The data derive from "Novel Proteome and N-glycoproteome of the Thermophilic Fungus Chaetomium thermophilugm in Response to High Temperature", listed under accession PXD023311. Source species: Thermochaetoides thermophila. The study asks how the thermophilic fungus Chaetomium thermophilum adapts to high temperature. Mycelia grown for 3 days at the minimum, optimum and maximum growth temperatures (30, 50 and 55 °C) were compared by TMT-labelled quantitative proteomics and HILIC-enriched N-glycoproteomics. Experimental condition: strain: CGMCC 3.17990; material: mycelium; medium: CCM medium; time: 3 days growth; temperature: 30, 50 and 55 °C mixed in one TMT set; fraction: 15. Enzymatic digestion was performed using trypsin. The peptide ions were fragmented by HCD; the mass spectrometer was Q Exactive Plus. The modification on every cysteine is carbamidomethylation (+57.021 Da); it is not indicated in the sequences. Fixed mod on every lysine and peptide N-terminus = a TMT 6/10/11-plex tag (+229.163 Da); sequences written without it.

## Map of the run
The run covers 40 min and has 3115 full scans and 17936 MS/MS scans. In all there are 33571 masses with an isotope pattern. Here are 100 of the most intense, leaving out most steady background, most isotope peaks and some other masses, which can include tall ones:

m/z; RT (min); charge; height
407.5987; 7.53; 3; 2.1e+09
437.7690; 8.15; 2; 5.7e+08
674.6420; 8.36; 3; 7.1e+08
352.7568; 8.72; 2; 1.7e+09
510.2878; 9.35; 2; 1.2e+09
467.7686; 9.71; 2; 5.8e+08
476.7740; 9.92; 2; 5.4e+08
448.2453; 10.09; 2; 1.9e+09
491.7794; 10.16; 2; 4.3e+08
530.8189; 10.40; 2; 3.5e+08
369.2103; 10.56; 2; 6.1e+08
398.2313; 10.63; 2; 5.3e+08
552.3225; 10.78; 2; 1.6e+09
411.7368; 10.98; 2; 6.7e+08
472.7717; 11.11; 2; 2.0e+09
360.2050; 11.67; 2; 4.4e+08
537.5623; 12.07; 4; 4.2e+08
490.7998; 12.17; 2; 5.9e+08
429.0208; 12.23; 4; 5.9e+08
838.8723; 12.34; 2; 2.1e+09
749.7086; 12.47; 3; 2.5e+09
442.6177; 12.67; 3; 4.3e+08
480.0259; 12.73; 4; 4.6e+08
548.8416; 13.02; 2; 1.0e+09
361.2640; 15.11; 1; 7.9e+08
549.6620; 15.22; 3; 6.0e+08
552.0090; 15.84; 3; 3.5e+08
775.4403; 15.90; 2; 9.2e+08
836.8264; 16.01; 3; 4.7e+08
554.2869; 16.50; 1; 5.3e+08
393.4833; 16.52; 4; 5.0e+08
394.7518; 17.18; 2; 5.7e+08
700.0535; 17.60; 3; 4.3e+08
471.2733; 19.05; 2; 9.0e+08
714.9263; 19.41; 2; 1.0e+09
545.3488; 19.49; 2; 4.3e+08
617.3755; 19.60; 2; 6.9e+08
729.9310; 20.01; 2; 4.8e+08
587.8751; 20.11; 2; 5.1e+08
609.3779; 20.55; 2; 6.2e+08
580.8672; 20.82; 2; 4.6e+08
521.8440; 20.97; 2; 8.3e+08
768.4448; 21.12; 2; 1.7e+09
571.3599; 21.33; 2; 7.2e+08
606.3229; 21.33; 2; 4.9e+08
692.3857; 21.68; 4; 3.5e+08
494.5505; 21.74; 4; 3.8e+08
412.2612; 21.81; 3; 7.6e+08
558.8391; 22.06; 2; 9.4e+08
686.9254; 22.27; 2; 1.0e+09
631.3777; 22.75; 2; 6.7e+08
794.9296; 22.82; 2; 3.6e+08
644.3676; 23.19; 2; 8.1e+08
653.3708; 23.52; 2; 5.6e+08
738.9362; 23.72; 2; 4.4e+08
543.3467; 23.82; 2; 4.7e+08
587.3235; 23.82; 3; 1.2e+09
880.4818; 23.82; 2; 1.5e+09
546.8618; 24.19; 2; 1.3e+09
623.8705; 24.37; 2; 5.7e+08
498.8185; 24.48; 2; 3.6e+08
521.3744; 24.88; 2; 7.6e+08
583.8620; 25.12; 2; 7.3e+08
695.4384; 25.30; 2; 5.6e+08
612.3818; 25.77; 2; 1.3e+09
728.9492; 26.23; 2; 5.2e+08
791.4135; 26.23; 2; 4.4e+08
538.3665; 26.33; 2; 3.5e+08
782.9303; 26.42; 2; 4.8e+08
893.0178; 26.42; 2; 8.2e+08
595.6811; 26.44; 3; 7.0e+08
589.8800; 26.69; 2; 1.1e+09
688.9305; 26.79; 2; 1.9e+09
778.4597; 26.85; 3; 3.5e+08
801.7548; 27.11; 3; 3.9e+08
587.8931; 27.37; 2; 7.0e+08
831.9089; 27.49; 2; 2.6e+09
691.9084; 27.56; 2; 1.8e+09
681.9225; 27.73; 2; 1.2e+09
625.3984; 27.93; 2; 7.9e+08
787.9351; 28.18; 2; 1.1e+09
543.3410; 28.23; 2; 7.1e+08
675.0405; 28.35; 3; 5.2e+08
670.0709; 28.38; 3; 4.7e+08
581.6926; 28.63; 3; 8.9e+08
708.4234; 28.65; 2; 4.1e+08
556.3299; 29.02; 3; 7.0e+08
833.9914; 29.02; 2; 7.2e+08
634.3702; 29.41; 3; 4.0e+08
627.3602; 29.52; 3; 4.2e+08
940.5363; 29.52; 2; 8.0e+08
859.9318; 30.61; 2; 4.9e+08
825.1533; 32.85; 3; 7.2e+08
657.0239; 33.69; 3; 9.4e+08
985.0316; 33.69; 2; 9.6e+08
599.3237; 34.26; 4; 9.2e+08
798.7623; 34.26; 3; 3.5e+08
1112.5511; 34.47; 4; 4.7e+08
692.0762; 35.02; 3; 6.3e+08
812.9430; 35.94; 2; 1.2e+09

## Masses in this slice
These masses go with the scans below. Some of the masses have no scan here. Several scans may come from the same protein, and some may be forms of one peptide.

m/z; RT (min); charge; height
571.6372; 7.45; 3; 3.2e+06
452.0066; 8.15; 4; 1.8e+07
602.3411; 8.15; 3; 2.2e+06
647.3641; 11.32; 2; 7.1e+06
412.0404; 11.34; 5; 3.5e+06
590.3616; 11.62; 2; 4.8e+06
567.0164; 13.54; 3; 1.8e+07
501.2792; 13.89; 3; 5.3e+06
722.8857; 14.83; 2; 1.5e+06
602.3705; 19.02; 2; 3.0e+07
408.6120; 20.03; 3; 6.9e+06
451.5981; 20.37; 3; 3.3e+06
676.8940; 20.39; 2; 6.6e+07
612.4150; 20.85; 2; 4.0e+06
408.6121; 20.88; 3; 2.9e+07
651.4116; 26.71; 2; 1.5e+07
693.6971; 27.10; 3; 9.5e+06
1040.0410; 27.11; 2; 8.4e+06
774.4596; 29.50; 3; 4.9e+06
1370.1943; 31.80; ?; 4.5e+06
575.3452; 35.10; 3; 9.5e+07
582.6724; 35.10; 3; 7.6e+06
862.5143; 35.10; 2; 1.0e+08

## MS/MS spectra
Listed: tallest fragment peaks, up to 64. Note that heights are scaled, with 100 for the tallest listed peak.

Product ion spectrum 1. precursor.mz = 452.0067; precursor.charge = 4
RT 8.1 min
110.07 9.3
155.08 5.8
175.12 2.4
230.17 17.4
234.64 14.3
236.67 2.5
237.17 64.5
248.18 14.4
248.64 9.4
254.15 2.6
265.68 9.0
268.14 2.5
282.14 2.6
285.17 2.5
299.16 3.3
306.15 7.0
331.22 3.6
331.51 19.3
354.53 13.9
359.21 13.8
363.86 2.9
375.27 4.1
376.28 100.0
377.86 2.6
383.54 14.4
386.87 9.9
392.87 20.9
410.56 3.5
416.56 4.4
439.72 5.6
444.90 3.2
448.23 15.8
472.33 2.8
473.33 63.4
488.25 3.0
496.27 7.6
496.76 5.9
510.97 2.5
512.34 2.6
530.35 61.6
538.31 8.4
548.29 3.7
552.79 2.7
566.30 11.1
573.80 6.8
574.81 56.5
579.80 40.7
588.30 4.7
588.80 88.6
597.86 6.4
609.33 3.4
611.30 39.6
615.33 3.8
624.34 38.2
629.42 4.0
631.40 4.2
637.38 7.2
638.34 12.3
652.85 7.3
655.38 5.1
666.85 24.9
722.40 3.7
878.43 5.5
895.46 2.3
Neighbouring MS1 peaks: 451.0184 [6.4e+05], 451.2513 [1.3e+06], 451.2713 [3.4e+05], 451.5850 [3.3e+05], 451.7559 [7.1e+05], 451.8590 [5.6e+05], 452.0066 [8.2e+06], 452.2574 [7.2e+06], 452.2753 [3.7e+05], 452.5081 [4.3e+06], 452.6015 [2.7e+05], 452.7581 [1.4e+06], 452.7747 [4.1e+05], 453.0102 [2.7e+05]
Putative peptide: EHDQRPPSVGPK, 0.99
Source protein: Uncharacterized protein (CTHT_0004500, G0RXW2, Chaetomium thermophilum)
Interpreted peaks: {"110.07": "imm(H)", "155.08": "internal-GP", "230.17": "cleaved tag", "237.17": "y2^2", "248.64": "b2^2", "254.15": "internal-VGP", "265.68": "y3^2", "282.14": "internal-PPS", "285.17": "internal-QR", "299.16": "b5^3", "306.15": "b3^2", "331.22": "a1", "331.51": "b6^3", "359.21": "b1", "363.86": "b7^3", "376.28": "y1", "392.87": "b8^3", "439.72": "b5-NH3^2", "444.90": "b10^3", "448.23": "b5^2", "473.33": "y2", "488.25": "b6-NH3^2", "496.27": "b2", "496.76": "b6^2", "512.34": "y3-H2O", "530.35": "y3", "579.80": "b8-H2O^2", "588.80": "b8^2", "597.86": "y9^2", "611.30": "b3", "629.42": "y4", "638.34": "b9^2", "655.38": "y10^2", "666.85": "b10^2", "878.43": "b5-NH3", "895.46": "b5"}

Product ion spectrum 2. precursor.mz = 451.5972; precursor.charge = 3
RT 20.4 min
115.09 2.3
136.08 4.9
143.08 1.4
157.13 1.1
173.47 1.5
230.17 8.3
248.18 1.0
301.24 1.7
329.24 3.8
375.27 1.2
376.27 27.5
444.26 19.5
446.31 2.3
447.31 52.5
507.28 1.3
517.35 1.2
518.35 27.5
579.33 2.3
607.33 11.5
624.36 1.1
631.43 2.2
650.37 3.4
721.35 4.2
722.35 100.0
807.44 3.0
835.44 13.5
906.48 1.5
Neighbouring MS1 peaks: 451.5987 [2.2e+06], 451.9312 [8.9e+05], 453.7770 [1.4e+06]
Putative peptide: VDYDLAAK, 0.99
Source protein: Peptidase M1 leukotriene A4 hydrolase/aminopeptidase C-terminal domain-containing protein (CTHT_0062520, G0SE57, Chaetomium thermophilum)
Interpreted peaks: {"115.09": "internal-AA-CO", "136.08": "imm(Y)", "143.08": "internal-AA", "230.17": "cleaved tag", "301.24": "a1", "329.24": "b1", "376.27": "y1", "444.26": "b2", "447.31": "y2", "518.35": "y3", "579.33": "a3", "607.33": "b3", "631.43": "y4", "722.35": "b4", "807.44": "a5", "835.44": "b5", "906.48": "b6"}

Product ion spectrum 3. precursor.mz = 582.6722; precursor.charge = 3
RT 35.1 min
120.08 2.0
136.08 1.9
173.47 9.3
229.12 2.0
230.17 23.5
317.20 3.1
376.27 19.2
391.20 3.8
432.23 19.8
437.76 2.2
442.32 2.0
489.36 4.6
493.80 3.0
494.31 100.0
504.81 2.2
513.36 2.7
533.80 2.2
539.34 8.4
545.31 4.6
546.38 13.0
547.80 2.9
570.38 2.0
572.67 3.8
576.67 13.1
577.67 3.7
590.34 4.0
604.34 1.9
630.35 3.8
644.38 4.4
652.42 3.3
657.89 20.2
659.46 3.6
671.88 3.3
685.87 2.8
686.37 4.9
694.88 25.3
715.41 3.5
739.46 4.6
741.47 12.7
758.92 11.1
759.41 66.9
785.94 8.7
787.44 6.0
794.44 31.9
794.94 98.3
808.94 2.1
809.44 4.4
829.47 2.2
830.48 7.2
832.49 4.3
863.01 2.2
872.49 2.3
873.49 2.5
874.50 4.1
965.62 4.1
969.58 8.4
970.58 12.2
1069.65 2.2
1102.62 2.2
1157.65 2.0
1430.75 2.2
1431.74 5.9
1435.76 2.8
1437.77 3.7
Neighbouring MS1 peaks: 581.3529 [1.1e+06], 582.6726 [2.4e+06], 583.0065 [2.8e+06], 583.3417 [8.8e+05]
Putative peptide: no peptide assigned

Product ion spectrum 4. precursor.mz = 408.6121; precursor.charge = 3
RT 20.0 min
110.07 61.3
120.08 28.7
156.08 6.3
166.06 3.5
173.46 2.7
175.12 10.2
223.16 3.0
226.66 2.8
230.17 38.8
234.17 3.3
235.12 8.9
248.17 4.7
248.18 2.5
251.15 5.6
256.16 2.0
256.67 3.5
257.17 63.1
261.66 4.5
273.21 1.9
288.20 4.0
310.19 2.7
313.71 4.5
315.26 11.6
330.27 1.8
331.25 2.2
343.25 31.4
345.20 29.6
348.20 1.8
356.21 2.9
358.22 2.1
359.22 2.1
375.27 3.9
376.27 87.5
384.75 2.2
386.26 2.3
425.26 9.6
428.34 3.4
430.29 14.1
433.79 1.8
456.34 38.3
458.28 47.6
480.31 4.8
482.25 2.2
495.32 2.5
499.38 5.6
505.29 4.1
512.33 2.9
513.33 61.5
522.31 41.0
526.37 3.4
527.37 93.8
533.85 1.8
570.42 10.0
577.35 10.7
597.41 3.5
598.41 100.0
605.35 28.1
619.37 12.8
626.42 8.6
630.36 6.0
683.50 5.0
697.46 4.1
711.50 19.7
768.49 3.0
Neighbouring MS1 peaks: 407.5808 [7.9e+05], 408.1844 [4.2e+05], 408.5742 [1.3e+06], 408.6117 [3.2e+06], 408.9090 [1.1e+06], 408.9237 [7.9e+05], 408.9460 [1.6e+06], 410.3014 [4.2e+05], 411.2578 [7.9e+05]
Putative peptide: ILAAIHK, 0.90 / IIAALHK, 0.10
These differ only by I and L, which have the same mass.
Source protein: Peptidase M1 leukotriene A4 hydrolase/aminopeptidase C-terminal domain-containing protein (CTHT_0062520, G0SE57, Chaetomium thermophilum)
Interpreted peaks (top candidate): {"110.07": "imm(H)", "223.16": "internal-IH-CO", "230.17": "cleaved tag", "251.15": "internal-IH", "256.16": "internal-LAA", "257.17": "y2^2", "313.71": "y3^2", "315.26": "a1", "343.25": "b1", "376.27": "y1", "384.75": "y5^2", "428.34": "a2", "456.34": "b2", "495.32": "y2-H2O", "499.38": "a3", "513.33": "y2", "527.37": "b3", "570.42": "a4", "598.41": "b4", "626.42": "y3", "683.50": "a5", "697.46": "y4", "711.50": "b5", "768.49": "y5"}
Looks chimeric with: DLFPPHLR/3 at m/z 408.57, with y1 175.12, y2 288.20, y3 425.26, b2 458.28, y4 522.31, b3 605.35, y5 619.37

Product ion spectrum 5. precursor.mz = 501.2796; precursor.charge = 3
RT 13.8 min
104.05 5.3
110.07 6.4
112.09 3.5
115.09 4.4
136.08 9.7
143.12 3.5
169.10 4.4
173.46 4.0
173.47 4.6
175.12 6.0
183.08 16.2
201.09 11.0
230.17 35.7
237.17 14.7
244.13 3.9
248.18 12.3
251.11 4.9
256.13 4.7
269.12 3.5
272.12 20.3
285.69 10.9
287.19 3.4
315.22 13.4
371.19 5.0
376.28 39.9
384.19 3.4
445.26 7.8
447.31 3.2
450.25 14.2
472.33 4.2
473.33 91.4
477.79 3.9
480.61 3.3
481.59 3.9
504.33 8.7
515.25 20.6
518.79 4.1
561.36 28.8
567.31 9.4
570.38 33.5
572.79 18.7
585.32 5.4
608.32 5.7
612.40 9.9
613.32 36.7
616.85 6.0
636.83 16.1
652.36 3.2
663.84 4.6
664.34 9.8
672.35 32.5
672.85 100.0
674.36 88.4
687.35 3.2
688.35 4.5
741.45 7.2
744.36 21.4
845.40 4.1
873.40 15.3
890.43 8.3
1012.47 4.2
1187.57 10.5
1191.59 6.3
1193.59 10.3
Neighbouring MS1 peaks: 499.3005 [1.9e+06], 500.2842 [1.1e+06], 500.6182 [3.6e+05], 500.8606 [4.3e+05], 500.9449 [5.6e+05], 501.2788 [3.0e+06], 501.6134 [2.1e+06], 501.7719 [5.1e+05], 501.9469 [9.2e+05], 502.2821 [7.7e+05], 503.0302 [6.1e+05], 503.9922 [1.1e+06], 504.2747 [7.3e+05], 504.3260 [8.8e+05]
Putative peptide: GYYMERPK, 0.99
Source protein: ER membrane protein complex subunit 7 beta-sandwich domain-containing protein (CTHT_0008590, G0S035, Chaetomium thermophilum)
Interpreted peaks: {"104.05": "imm(M)", "112.09": "imm(R-NH3)", "136.08": "imm(Y)", "230.17": "cleaved tag", "237.17": "y2^2", "287.19": "b1", "315.22": "y3^2", "376.28": "y1", "445.26": "y5^2", "450.25": "b2", "473.33": "y2", "515.25": "b6^2", "585.32": "a3", "608.32": "y7^2", "612.40": "y3-NH3", "613.32": "b3", "741.45": "y4-NH3", "744.36": "b4", "873.40": "b5", "1012.47": "b6-NH3"}

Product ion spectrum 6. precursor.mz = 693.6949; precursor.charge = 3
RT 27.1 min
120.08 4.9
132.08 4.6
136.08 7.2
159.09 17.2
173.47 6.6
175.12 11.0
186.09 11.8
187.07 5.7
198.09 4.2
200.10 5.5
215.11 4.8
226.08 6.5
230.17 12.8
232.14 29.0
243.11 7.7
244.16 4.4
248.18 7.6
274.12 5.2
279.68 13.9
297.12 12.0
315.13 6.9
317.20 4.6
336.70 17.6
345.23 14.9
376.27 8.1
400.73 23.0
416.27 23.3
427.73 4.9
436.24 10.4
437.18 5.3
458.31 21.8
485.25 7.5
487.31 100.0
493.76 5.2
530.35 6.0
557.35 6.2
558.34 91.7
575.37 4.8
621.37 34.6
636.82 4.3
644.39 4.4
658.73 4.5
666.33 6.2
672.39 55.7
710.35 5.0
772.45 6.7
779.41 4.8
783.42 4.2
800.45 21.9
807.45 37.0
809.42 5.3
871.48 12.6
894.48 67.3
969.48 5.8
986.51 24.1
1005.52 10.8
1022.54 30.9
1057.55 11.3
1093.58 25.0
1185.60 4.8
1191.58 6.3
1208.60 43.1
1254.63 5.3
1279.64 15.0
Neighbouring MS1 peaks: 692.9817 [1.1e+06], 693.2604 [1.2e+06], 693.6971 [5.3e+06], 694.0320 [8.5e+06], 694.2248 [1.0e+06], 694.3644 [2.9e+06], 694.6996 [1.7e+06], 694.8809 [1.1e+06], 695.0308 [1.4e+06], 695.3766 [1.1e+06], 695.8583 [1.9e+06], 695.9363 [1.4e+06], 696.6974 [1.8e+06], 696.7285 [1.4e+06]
Putative peptide: SVAANQADAQSWYLLGR, 0.99
Source protein: Uncharacterized protein (CTHT_0004500, G0RXW2, Chaetomium thermophilum)
Interpreted peaks: {"136.08": "imm(Y)", "159.09": "imm(W)", "175.12": "y1", "186.09": "internal-AN", "187.07": "internal-AD", "200.10": "internal-QA", "215.11": "y2-NH3", "230.17": "cleaved tag", "232.14": "y2", "243.11": "internal-NQ", "274.12": "internal-SW", "315.13": "internal-QAD", "317.20": "b1", "345.23": "y3", "416.27": "b2", "437.18": "internal-SWY", "458.31": "y4", "487.31": "b3", "530.35": "a4", "558.34": "b4", "621.37": "y5", "644.39": "a5", "672.39": "b5", "772.45": "a6", "783.42": "b6-NH3", "800.45": "b6", "807.45": "y6", "871.48": "b7", "894.48": "y7", "969.48": "b8-NH3", "986.51": "b8", "1005.52": "y8-NH3", "1022.54": "y8", "1057.55": "b9", "1093.58": "y9", "1185.60": "b10", "1191.58": "y10-NH3", "1208.60": "y10", "1254.63": "b11-H2O", "1279.64": "y11"}

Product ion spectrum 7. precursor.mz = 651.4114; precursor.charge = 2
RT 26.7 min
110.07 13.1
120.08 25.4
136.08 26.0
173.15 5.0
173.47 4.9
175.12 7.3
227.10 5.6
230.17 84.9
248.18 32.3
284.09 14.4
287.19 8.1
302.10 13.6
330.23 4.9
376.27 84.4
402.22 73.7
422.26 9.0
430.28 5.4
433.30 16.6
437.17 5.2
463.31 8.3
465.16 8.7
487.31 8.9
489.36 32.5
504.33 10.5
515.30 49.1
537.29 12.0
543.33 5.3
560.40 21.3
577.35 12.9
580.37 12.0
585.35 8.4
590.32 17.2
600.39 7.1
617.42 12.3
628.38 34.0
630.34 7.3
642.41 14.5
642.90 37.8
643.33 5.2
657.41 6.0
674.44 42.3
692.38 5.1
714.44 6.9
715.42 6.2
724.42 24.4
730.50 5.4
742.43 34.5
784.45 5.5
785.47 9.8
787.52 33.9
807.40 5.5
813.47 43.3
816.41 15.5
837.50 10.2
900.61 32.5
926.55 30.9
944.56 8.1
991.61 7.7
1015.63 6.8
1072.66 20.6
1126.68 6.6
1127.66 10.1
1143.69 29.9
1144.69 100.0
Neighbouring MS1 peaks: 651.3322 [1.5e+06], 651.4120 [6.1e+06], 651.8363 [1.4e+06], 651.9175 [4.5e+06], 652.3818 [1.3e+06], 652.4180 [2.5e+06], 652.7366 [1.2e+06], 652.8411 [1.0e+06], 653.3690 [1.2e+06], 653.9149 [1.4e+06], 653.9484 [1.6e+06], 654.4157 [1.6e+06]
Putative peptide: GDILNALK, 0.99
Source protein: Glucanase (CTHT_0042000, G0SAE6, Chaetomium thermophilum)
Interpreted peaks: {"230.17": "cleaved tag", "287.19": "b1", "376.27": "y1", "402.22": "b2", "487.31": "a3", "489.36": "y2", "515.30": "b3", "560.40": "y3", "600.39": "a4", "628.38": "b4", "642.41": "prec-H2O^2", "642.90": "prec-NH3^2", "657.41": "y4-NH3", "674.44": "y4", "714.44": "a5", "724.42": "b5-H2O", "742.43": "b5", "785.47": "a6", "787.52": "y5", "813.47": "b6", "900.61": "y6", "926.55": "b7", "1015.63": "y7"}

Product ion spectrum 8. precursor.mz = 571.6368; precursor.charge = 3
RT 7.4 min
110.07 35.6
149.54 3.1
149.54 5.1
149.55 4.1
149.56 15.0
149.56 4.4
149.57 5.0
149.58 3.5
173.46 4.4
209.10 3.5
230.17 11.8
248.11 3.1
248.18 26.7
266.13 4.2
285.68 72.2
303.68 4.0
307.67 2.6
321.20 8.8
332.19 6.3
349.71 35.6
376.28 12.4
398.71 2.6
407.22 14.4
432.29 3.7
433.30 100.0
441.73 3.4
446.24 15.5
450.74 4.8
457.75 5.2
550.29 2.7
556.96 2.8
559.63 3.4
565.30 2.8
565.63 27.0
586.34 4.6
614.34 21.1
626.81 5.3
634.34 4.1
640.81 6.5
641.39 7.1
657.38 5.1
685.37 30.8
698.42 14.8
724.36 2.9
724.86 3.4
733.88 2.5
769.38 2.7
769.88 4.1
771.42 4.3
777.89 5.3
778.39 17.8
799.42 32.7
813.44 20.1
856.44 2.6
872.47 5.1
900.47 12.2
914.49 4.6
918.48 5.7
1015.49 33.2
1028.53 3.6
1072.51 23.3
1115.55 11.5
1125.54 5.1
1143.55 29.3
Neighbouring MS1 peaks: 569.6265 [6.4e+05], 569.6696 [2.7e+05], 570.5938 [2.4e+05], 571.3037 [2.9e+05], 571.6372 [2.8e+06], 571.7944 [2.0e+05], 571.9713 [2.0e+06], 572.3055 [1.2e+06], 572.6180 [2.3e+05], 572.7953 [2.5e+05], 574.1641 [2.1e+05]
Putative peptide: unidentified

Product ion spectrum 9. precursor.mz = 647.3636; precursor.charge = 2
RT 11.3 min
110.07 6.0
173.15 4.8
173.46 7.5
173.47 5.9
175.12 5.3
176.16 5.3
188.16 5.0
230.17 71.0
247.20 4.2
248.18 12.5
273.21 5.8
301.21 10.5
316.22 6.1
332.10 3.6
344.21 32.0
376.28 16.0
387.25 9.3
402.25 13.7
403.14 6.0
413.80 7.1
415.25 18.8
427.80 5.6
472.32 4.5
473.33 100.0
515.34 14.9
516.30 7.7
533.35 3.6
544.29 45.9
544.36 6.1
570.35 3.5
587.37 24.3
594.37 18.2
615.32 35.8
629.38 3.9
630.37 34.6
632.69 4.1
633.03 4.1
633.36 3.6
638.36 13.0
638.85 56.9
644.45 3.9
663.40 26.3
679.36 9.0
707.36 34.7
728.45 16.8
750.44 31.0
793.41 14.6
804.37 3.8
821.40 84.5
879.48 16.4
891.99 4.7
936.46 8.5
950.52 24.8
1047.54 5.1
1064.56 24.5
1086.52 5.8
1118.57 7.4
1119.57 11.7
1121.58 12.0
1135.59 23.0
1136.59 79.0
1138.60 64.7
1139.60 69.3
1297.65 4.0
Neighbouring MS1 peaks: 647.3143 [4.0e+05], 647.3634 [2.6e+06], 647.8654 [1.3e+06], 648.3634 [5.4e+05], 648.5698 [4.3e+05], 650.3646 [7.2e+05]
Putative peptide: NAEYNPK, 0.99
Source protein: Putative tata-box binding protein (CTHT_0042720, G0SAL6, Chaetomium thermophilum)
Interpreted peaks: {"230.17": "cleaved tag", "316.22": "a1", "344.21": "b1", "376.28": "y1", "387.25": "a2", "415.25": "b2", "473.33": "y2", "516.30": "a3", "544.29": "b3", "570.35": "y3-NH3", "587.37": "y3", "638.36": "prec-H2O^2", "638.85": "prec-NH3^2", "679.36": "a4", "707.36": "b4", "750.44": "y4", "793.41": "a5", "804.37": "b5-NH3", "821.40": "b5", "879.48": "y5", "950.52": "y6"}

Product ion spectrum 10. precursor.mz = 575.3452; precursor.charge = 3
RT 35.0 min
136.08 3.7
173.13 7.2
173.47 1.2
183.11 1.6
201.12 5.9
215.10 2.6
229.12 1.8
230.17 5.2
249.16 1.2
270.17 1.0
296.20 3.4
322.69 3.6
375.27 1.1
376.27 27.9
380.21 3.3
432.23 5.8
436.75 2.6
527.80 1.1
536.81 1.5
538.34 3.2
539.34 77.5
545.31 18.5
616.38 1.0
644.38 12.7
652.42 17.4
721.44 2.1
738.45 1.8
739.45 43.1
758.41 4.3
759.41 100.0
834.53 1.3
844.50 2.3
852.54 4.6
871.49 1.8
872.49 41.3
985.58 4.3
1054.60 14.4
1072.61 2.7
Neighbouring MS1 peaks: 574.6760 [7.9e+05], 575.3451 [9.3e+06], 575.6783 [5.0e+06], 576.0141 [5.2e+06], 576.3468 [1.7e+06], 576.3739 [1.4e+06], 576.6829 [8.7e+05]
Putative peptide: SDLVDLLSLYK, 0.99
Source protein: homocitrate synthase (CTHT_0044760, G0S969, Chaetomium thermophilum)
Interpreted peaks: {"136.08": "imm(Y)", "173.13": "internal-LS-CO", "183.11": "internal-LS-H2O", "201.12": "internal-LS", "215.10": "internal-VD", "229.12": "internal-DL", "230.17": "cleaved tag", "270.17": "y2^2", "376.27": "y1", "432.23": "b2", "539.34": "y2", "545.31": "b3", "616.38": "a4", "644.38": "b4", "652.42": "y3", "721.44": "y4-H2O", "739.45": "y4", "759.41": "b5", "834.53": "y5-H2O", "844.50": "a6", "852.54": "y5", "872.49": "b6", "985.58": "b7", "1054.60": "b8-H2O", "1072.61": "b8"}

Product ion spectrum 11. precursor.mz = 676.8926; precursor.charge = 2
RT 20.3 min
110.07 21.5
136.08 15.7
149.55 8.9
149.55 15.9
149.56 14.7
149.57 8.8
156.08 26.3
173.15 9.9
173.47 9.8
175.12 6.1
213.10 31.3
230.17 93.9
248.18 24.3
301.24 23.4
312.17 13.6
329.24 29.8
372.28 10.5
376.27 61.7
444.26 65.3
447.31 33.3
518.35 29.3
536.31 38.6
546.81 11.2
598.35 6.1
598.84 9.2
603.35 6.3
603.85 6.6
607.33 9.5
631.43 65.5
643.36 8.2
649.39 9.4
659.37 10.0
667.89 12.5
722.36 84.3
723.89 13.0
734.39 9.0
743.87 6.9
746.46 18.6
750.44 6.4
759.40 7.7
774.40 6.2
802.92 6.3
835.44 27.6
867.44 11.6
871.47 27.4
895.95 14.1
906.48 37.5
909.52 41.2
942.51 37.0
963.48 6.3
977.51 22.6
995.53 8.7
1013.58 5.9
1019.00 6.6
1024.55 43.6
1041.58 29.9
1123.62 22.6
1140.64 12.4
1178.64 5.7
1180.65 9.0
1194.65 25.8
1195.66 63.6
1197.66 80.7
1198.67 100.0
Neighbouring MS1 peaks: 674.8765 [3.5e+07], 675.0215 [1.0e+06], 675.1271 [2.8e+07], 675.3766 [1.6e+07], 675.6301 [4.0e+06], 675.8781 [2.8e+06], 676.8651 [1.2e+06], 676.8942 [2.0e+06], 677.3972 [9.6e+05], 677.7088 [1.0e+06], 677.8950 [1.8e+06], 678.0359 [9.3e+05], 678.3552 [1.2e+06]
Same neutral mass as scan 2, at another charge and at about the same time. Recurring here: scan 2's b3, b4, b5, b6, y1, y2, y3 and y4.
Putative peptide: VDYDLAAK, 0.99
Source protein: Peptidase M1 leukotriene A4 hydrolase/aminopeptidase C-terminal domain-containing protein (CTHT_0062520, G0SE57, Chaetomium thermophilum)
Interpreted peaks: {"136.08": "imm(Y)", "230.17": "cleaved tag", "301.24": "a1", "329.24": "b1", "376.27": "y1", "444.26": "b2", "447.31": "y2", "518.35": "y3", "607.33": "b3", "631.43": "y4", "667.89": "prec-H2O^2", "722.36": "b4", "746.46": "y5", "835.44": "b5", "906.48": "b6", "909.52": "y6", "977.51": "b7", "1024.55": "y7"}

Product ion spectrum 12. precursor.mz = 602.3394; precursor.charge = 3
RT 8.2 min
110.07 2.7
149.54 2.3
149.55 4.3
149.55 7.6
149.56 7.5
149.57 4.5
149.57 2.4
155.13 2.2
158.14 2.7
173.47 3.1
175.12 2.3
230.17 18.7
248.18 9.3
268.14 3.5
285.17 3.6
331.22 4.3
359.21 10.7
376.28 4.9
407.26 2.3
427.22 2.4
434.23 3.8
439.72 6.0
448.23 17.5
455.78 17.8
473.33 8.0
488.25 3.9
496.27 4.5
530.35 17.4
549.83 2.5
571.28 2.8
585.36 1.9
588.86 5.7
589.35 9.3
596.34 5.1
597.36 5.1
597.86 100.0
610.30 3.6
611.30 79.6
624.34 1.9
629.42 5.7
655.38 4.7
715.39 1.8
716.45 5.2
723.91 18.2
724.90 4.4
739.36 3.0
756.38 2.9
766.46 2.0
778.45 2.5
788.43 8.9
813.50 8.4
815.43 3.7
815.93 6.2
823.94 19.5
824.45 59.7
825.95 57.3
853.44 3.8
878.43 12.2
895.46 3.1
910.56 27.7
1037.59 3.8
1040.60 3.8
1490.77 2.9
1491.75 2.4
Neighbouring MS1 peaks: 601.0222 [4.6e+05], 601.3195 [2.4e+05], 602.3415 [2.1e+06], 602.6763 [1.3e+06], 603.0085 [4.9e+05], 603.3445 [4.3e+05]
Same neutral mass as scan 1, at another charge and at about the same time. The peaks in common include scan 1's b5, b5^2, y1, y2, y3, y4, y9^2 and y10^2.
Putative peptide: EHDQRPPSVGPK, 0.99
Source protein: Uncharacterized protein (CTHT_0004500, G0RXW2, Chaetomium thermophilum)
Interpreted peaks: {"110.07": "imm(H)", "230.17": "cleaved tag", "285.17": "internal-QR", "331.22": "a1", "359.21": "b1", "376.28": "y1", "407.26": "y6^2", "439.72": "b5-NH3^2", "448.23": "b5^2", "455.78": "y7^2", "473.33": "y2", "488.25": "b6-NH3^2", "496.27": "b2", "530.35": "y3", "588.86": "y9-H2O^2", "589.35": "y9-NH3^2", "596.34": "prec-H2O^3", "597.86": "y9^2", "611.30": "b3", "629.42": "y4", "655.38": "y10^2", "715.39": "y11-NH3^2", "716.45": "y5", "723.91": "y11^2", "739.36": "b4", "813.50": "y6", "878.43": "b5-NH3", "895.46": "b5", "910.56": "y7"}

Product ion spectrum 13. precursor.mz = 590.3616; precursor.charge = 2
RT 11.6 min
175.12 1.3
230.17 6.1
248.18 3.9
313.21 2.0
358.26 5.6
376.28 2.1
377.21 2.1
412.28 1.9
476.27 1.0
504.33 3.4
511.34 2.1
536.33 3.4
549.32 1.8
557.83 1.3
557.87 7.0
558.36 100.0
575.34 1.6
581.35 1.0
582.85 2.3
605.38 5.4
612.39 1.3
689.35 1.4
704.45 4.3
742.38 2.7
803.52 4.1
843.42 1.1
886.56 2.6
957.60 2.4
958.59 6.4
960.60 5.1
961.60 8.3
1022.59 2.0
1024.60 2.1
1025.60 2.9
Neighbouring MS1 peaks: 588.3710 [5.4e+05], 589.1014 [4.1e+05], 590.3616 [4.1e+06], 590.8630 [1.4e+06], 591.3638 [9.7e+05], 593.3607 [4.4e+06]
Putative peptide: M[+15.9949]VVTGAK, 0.90
Source protein: Putative tata-box binding protein (CTHT_0042720, G0SAL6, Chaetomium thermophilum)
Interpreted peaks: {"230.17": "cleaved tag", "358.26": "y1-H2O", "376.28": "y1", "377.21": "b1", "412.28": "b2-CH4SO", "476.27": "b2", "504.33": "y3", "511.34": "b3-CH4SO", "558.36": "prec-CH4SO^2", "575.34": "b3", "581.35": "prec-H2O^2", "605.38": "y4", "612.39": "b4-CH4SO", "704.45": "y5", "803.52": "y6"}

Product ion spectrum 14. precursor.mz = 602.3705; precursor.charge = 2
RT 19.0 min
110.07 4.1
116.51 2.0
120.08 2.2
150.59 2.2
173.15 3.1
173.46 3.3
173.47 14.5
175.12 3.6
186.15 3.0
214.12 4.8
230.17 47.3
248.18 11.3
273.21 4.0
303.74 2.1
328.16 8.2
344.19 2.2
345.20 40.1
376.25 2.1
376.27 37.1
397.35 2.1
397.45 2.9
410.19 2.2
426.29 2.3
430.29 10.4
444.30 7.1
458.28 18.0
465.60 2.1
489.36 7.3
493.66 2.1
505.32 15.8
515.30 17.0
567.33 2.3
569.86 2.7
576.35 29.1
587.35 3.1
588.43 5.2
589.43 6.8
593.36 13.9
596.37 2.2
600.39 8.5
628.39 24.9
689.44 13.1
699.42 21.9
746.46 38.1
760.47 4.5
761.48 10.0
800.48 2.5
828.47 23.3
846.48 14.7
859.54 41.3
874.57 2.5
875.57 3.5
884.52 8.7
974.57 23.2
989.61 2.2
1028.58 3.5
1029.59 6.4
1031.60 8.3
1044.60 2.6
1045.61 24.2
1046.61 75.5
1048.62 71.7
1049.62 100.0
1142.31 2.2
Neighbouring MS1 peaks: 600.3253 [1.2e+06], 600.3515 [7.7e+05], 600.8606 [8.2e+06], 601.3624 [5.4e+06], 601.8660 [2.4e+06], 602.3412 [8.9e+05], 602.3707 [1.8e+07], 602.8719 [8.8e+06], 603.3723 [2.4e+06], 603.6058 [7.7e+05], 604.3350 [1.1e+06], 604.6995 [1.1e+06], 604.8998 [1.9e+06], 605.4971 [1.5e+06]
Putative peptide: DLGLAEK, 0.99
Source protein: Peptidase M1 leukotriene A4 hydrolase/aminopeptidase C-terminal domain-containing protein (CTHT_0062520, G0SE57, Chaetomium thermophilum)
Interpreted peaks: {"230.17": "cleaved tag", "345.20": "b1", "376.27": "y1", "430.29": "a2", "458.28": "b2", "505.32": "y2", "515.30": "b3", "576.35": "y3", "593.36": "prec-H2O^2", "600.39": "a4", "628.39": "b4", "689.44": "y4", "699.42": "b5", "746.46": "y5", "828.47": "b6", "859.54": "y6"}

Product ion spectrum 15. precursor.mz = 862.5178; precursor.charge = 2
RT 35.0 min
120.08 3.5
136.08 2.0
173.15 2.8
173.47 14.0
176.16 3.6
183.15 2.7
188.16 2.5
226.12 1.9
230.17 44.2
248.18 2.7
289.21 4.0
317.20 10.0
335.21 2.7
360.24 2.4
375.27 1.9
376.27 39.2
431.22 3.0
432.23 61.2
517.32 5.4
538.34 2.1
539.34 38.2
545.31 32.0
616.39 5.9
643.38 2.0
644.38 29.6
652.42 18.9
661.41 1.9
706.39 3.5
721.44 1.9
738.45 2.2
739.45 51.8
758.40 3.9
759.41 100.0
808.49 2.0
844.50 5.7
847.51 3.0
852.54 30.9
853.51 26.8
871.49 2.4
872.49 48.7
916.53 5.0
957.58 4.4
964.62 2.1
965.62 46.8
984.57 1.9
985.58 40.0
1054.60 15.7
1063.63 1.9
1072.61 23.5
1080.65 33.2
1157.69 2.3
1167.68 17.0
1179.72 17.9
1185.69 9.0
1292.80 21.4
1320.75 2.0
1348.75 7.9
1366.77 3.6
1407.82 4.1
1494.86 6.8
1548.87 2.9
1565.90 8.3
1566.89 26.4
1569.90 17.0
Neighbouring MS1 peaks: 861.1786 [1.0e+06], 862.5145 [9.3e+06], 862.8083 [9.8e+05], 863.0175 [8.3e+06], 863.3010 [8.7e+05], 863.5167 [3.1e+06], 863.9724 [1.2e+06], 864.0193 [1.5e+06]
Same neutral mass as scan 10, in a different charge state and at about the same time. Recurring here: that scan's b6, b7, b8, y1, y2, y3, y4 and y5.
Putative peptide: SDLVDLLSLYK, 0.99
Source protein: homocitrate synthase (CTHT_0044760, G0S969, Chaetomium thermophilum)
Interpreted peaks: {"136.08": "imm(Y)", "230.17": "cleaved tag", "289.21": "a1", "317.20": "b1", "376.27": "y1", "432.23": "b2", "517.32": "a3", "539.34": "y2", "545.31": "b3", "616.39": "a4", "644.38": "b4", "652.42": "y3", "721.44": "y4-H2O", "739.45": "y4", "759.41": "b5", "844.50": "a6", "852.54": "y5", "853.51": "prec-H2O^2", "872.49": "b6", "957.58": "a7", "965.62": "y6", "985.58": "b7", "1054.60": "b8-H2O", "1063.63": "y7-NH3", "1072.61": "b8", "1080.65": "y7", "1157.69": "a9", "1167.68": "b9-H2O", "1179.72": "y8", "1185.69": "b9", "1292.80": "y9", "1320.75": "a10", "1348.75": "b10", "1407.82": "y10"}

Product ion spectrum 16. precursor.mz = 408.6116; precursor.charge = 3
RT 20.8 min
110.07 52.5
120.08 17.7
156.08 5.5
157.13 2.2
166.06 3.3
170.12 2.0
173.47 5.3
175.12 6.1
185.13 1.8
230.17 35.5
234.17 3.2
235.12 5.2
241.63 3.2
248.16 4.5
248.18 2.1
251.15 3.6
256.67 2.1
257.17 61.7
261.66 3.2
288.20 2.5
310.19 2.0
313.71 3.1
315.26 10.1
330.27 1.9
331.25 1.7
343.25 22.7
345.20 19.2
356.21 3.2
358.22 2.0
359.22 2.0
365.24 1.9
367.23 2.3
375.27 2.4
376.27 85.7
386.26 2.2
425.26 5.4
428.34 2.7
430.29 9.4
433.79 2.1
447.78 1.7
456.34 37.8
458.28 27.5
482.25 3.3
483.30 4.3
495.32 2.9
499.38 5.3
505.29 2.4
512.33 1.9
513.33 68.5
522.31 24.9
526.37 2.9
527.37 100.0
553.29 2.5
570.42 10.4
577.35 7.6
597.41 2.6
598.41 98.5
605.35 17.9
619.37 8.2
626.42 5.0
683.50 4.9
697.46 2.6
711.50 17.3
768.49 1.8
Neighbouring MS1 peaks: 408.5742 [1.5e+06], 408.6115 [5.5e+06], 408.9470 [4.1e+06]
The same precursor as scan 4. Shared peaks include that scan's b5, y1, y2, y2^2, y3, y3^2, y4 and y5.
Putative peptide: ILAAIHK, 0.90 / IIAALHK, 0.10
These differ only by I and L, which have the same mass.
Source protein: Peptidase M1 leukotriene A4 hydrolase/aminopeptidase C-terminal domain-containing protein (CTHT_0062520, G0SE57, Chaetomium thermophilum)
Interpreted peaks (top candidate): {"110.07": "imm(H)", "157.13": "internal-LA-CO", "185.13": "internal-LA", "230.17": "cleaved tag", "251.15": "internal-IH", "257.17": "y2^2", "313.71": "y3^2", "315.26": "a1", "343.25": "b1", "376.27": "y1", "428.34": "a2", "456.34": "b2", "495.32": "y2-H2O", "499.38": "a3", "513.33": "y2", "527.37": "b3", "570.42": "a4", "598.41": "b4", "626.42": "y3", "683.50": "a5", "697.46": "y4", "711.50": "b5", "768.49": "y5"}
Looks chimeric with: DLFPPHLR/3 at m/z 408.57, with y1 175.12, y2 288.20, y3 425.26, b2 458.28, y4 522.31, b3 605.35, y5 619.37

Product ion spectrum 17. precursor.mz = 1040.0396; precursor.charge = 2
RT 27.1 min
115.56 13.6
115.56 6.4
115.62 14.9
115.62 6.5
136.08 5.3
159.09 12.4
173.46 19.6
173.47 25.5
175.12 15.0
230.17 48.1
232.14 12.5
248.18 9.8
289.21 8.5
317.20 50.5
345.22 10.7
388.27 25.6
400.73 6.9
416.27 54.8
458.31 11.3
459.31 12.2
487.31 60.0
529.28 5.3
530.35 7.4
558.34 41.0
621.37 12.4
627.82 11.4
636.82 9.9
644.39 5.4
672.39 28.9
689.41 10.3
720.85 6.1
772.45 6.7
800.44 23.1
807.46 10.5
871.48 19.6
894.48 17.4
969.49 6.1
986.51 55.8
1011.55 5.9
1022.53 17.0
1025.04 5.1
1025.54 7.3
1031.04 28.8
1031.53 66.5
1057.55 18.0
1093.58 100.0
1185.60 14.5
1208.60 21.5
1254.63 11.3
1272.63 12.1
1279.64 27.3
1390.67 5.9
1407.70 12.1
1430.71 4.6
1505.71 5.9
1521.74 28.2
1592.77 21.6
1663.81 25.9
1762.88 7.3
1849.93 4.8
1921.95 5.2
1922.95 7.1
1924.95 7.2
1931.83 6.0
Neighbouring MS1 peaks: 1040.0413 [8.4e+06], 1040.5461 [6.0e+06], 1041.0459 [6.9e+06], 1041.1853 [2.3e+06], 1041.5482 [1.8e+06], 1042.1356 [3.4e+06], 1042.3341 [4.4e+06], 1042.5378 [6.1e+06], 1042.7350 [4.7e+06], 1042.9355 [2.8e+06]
The same neutral mass as scan 6, at another charge and at about the same time. The peaks in common include that scan's y4, y5, y6, y7, y8, y9, y10 and y11.
Putative peptide: SVAANQADAQSWYLLGR, 0.99
Source protein: Uncharacterized protein (CTHT_0004500, G0RXW2, Chaetomium thermophilum)
Interpreted peaks: {"136.08": "imm(Y)", "159.09": "imm(W)", "175.12": "y1", "230.17": "cleaved tag", "232.14": "y2", "289.21": "a1", "317.20": "b1", "345.22": "y3", "388.27": "a2", "416.27": "b2", "458.31": "y4", "459.31": "a3", "487.31": "b3", "530.35": "a4", "558.34": "b4", "621.37": "y5", "644.39": "a5", "672.39": "b5", "772.45": "a6", "800.44": "b6", "807.46": "y6", "871.48": "b7", "894.48": "y7", "969.49": "b8-NH3", "986.51": "b8", "1022.53": "y8", "1031.04": "prec-H2O^2", "1031.53": "prec-NH3^2", "1057.55": "b9", "1093.58": "y9", "1185.60": "b10", "1208.60": "y10", "1254.63": "b11-H2O", "1272.63": "b11", "1279.64": "y11", "1390.67": "y12-NH3", "1407.70": "y12", "1521.74": "y13", "1592.77": "y14", "1663.81": "y15", "1762.88": "y16"}

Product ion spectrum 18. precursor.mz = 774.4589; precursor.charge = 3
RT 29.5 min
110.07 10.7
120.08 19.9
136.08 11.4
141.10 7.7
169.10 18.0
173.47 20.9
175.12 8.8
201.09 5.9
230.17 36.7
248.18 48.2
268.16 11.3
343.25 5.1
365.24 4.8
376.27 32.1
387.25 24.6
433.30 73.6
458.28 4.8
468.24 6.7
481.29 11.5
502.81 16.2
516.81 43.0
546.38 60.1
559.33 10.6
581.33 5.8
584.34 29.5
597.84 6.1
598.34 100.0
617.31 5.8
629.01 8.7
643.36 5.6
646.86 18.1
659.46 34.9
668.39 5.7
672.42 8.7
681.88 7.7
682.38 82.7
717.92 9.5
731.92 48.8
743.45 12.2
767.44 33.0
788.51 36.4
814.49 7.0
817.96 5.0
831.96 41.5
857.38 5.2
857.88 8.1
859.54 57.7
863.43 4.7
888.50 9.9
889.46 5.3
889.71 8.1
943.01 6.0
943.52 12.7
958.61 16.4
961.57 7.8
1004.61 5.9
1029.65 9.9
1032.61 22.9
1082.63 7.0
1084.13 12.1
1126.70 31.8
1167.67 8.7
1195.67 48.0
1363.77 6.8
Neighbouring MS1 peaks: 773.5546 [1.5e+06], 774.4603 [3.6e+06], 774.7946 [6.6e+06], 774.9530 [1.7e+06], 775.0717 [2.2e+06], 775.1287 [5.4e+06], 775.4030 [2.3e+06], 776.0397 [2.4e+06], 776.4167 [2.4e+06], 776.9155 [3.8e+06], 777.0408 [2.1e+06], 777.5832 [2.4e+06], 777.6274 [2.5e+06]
Putative peptide: AKDTSAYPAVAELLGK, 0.99
Source protein: Peptidase M1 leukotriene A4 hydrolase/aminopeptidase C-terminal domain-containing protein (CTHT_0062520, G0SE57, Chaetomium thermophilum)
Interpreted peaks: {"136.08": "imm(Y)", "141.10": "internal-PA-CO", "169.10": "internal-PA", "201.09": "internal-AE", "230.17": "cleaved tag", "268.16": "internal-PAV", "376.27": "y1", "387.25": "b3^2", "433.30": "y2", "468.24": "internal-PAVAE", "481.29": "b5^2", "516.81": "b6^2", "546.38": "y3", "581.33": "internal-PAVAEL", "598.34": "b7^2", "646.86": "b8^2", "659.46": "y4", "682.38": "b9^2", "731.92": "b10^2", "767.44": "b11^2", "788.51": "y5", "831.96": "b12^2", "859.54": "y6", "888.50": "b13^2", "958.61": "y7", "961.57": "b5", "1004.61": "a6", "1029.65": "y8", "1032.61": "b6", "1126.70": "y9", "1167.67": "a7", "1195.67": "b7", "1363.77": "b9"}

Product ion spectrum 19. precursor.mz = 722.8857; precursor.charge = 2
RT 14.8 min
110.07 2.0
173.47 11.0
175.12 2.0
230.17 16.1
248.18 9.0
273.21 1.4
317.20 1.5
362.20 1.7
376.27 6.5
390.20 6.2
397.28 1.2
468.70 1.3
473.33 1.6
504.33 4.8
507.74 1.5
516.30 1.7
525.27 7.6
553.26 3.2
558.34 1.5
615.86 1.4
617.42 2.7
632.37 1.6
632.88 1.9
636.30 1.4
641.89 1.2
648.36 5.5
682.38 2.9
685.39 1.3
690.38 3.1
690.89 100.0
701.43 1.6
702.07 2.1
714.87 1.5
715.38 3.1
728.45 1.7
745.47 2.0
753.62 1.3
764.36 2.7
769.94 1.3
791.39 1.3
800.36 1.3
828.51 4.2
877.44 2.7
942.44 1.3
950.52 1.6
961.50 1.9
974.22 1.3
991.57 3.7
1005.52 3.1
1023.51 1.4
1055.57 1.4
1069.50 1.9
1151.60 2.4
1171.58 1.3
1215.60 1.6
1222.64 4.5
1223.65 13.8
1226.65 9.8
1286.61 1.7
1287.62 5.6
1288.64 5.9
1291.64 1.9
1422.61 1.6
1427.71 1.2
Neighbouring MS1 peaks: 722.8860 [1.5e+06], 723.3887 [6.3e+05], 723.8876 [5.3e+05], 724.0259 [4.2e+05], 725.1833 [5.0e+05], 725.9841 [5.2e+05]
Putative peptide: CYM[+15.9949]QLQK, 0.90
Source protein: Uncharacterized protein (CTHT_0004500, G0RXW2, Chaetomium thermophilum)
Interpreted peaks: {"230.17": "cleaved tag", "362.20": "a1", "376.27": "y1", "390.20": "b1", "504.33": "y2", "525.27": "a2", "553.26": "b2", "617.42": "y3", "636.30": "b3-CH4SO", "690.89": "prec-CH4SO^2", "728.45": "y4-NH3", "745.47": "y4", "764.36": "b4-CH4SO", "828.51": "y5-CH4SO", "877.44": "b5-CH4SO", "991.57": "y6-CH4SO", "1055.57": "y6", "1069.50": "b6"}

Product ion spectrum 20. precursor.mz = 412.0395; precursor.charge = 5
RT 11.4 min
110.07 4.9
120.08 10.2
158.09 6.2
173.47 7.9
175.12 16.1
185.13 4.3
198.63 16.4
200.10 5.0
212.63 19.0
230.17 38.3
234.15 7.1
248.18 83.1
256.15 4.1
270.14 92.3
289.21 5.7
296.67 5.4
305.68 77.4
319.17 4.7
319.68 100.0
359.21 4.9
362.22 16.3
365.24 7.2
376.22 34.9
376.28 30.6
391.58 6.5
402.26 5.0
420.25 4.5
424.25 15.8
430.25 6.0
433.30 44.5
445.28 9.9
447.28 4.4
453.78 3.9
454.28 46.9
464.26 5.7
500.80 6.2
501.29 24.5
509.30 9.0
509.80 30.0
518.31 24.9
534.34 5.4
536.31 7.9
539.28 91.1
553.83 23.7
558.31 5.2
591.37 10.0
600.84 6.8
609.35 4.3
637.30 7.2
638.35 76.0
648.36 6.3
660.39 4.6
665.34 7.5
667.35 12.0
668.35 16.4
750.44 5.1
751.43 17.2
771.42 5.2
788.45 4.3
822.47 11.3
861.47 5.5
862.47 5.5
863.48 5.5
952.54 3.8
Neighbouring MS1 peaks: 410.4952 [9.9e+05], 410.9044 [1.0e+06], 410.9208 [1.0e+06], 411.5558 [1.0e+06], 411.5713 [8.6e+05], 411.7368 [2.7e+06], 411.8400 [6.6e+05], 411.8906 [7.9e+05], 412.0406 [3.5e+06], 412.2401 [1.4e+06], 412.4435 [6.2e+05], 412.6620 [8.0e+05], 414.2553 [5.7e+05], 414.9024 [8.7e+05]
Putative peptide: TIALHARNAEYNPK, 0.35 / anything else, 0.65
Source protein: Putative tata-box binding protein (CTHT_0042720, G0SAL6, Chaetomium thermophilum), if the peptide is right
Interpreted peaks: {"110.07": "imm(H)", "230.17": "cleaved tag", "376.28": "y1", "553.83": "b8^2", "750.44": "y4", "771.42": "y11^2", "861.47": "y5-H2O", "862.47": "y5-H2O 13C", "863.48": "y13^2"}

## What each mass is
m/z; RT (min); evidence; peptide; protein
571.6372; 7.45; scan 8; not assigned; -
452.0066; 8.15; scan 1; EHDQRPPSVGPK; Uncharacterized protein (G0RXW2)
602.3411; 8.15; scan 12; EHDQRPPSVGPK; Uncharacterized protein (G0RXW2)
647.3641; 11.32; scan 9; NAEYNPK; Putative tata-box binding protein (G0SAL6)
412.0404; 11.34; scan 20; TIALHARNAEYNPK (only a guess); Putative tata-box binding protein (G0SAL6), if the peptide is right
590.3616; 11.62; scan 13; M[+15.9949]VVTGAK; Putative tata-box binding protein (G0SAL6)
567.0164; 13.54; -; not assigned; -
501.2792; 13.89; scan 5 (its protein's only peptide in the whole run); GYYMERPK; ER membrane protein complex subunit 7 beta-sandwich domain-containing protein (G0S035) (rests on one peptide)
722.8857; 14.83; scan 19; CYM[+15.9949]QLQK; Uncharacterized protein (G0RXW2)
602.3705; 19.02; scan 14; DLGLAEK; Peptidase M1 leukotriene A4 hydrolase/aminopeptidase C-terminal domain-containing protein (G0SE57)
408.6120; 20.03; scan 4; ILAAIHK; Peptidase M1 leukotriene A4 hydrolase/aminopeptidase C-terminal domain-containing protein (G0SE57)
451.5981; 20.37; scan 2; VDYDLAAK; Peptidase M1 leukotriene A4 hydrolase/aminopeptidase C-terminal domain-containing protein (G0SE57)
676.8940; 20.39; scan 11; VDYDLAAK; Peptidase M1 leukotriene A4 hydrolase/aminopeptidase C-terminal domain-containing protein (G0SE57)
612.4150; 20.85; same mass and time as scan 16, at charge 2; ILAAIHK; Peptidase M1 leukotriene A4 hydrolase/aminopeptidase C-terminal domain-containing protein (G0SE57)
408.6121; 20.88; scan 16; ILAAIHK; Peptidase M1 leukotriene A4 hydrolase/aminopeptidase C-terminal domain-containing protein (G0SE57)
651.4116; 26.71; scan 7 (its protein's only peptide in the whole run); GDILNALK; Glucanase (G0SAE6) (rests on one peptide)
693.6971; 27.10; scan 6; SVAANQADAQSWYLLGR; Uncharacterized protein (G0RXW2)
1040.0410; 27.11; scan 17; SVAANQADAQSWYLLGR; Uncharacterized protein (G0RXW2)
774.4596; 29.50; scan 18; AKDTSAYPAVAELLGK; Peptidase M1 leukotriene A4 hydrolase/aminopeptidase C-terminal domain-containing protein (G0SE57)
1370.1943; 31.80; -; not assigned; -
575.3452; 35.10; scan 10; SDLVDLLSLYK; homocitrate synthase (G0S969)
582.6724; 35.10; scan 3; not assigned; -
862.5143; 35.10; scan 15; SDLVDLLSLYK; homocitrate synthase (G0S969)

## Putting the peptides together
- Scans 1, 6, 12, 17 and 19: 3 peptides of Uncharacterized protein (CTHT_0004500, G0RXW2, Chaetomium thermophilum). These scans cover residues 284-307 and 668-679 of its 896 residues.
- Scans 2, 4, 11, 14, 16 and 18: 4 peptides of Peptidase M1 leukotriene A4 hydrolase/aminopeptidase C-terminal domain-containing protein (CTHT_0062520, G0SE57, Chaetomium thermophilum). These scans cover residues 327-333, 545-560, 577-584 and 604-610 of its 612 residues.
- Scans 9 and 13: 2 peptides of Putative tata-box binding protein (CTHT_0042720, G0SAL6, Chaetomium thermophilum). These scans cover residues 106-112 and 136-142 of its 255 residues. Scan 20 may belong here too.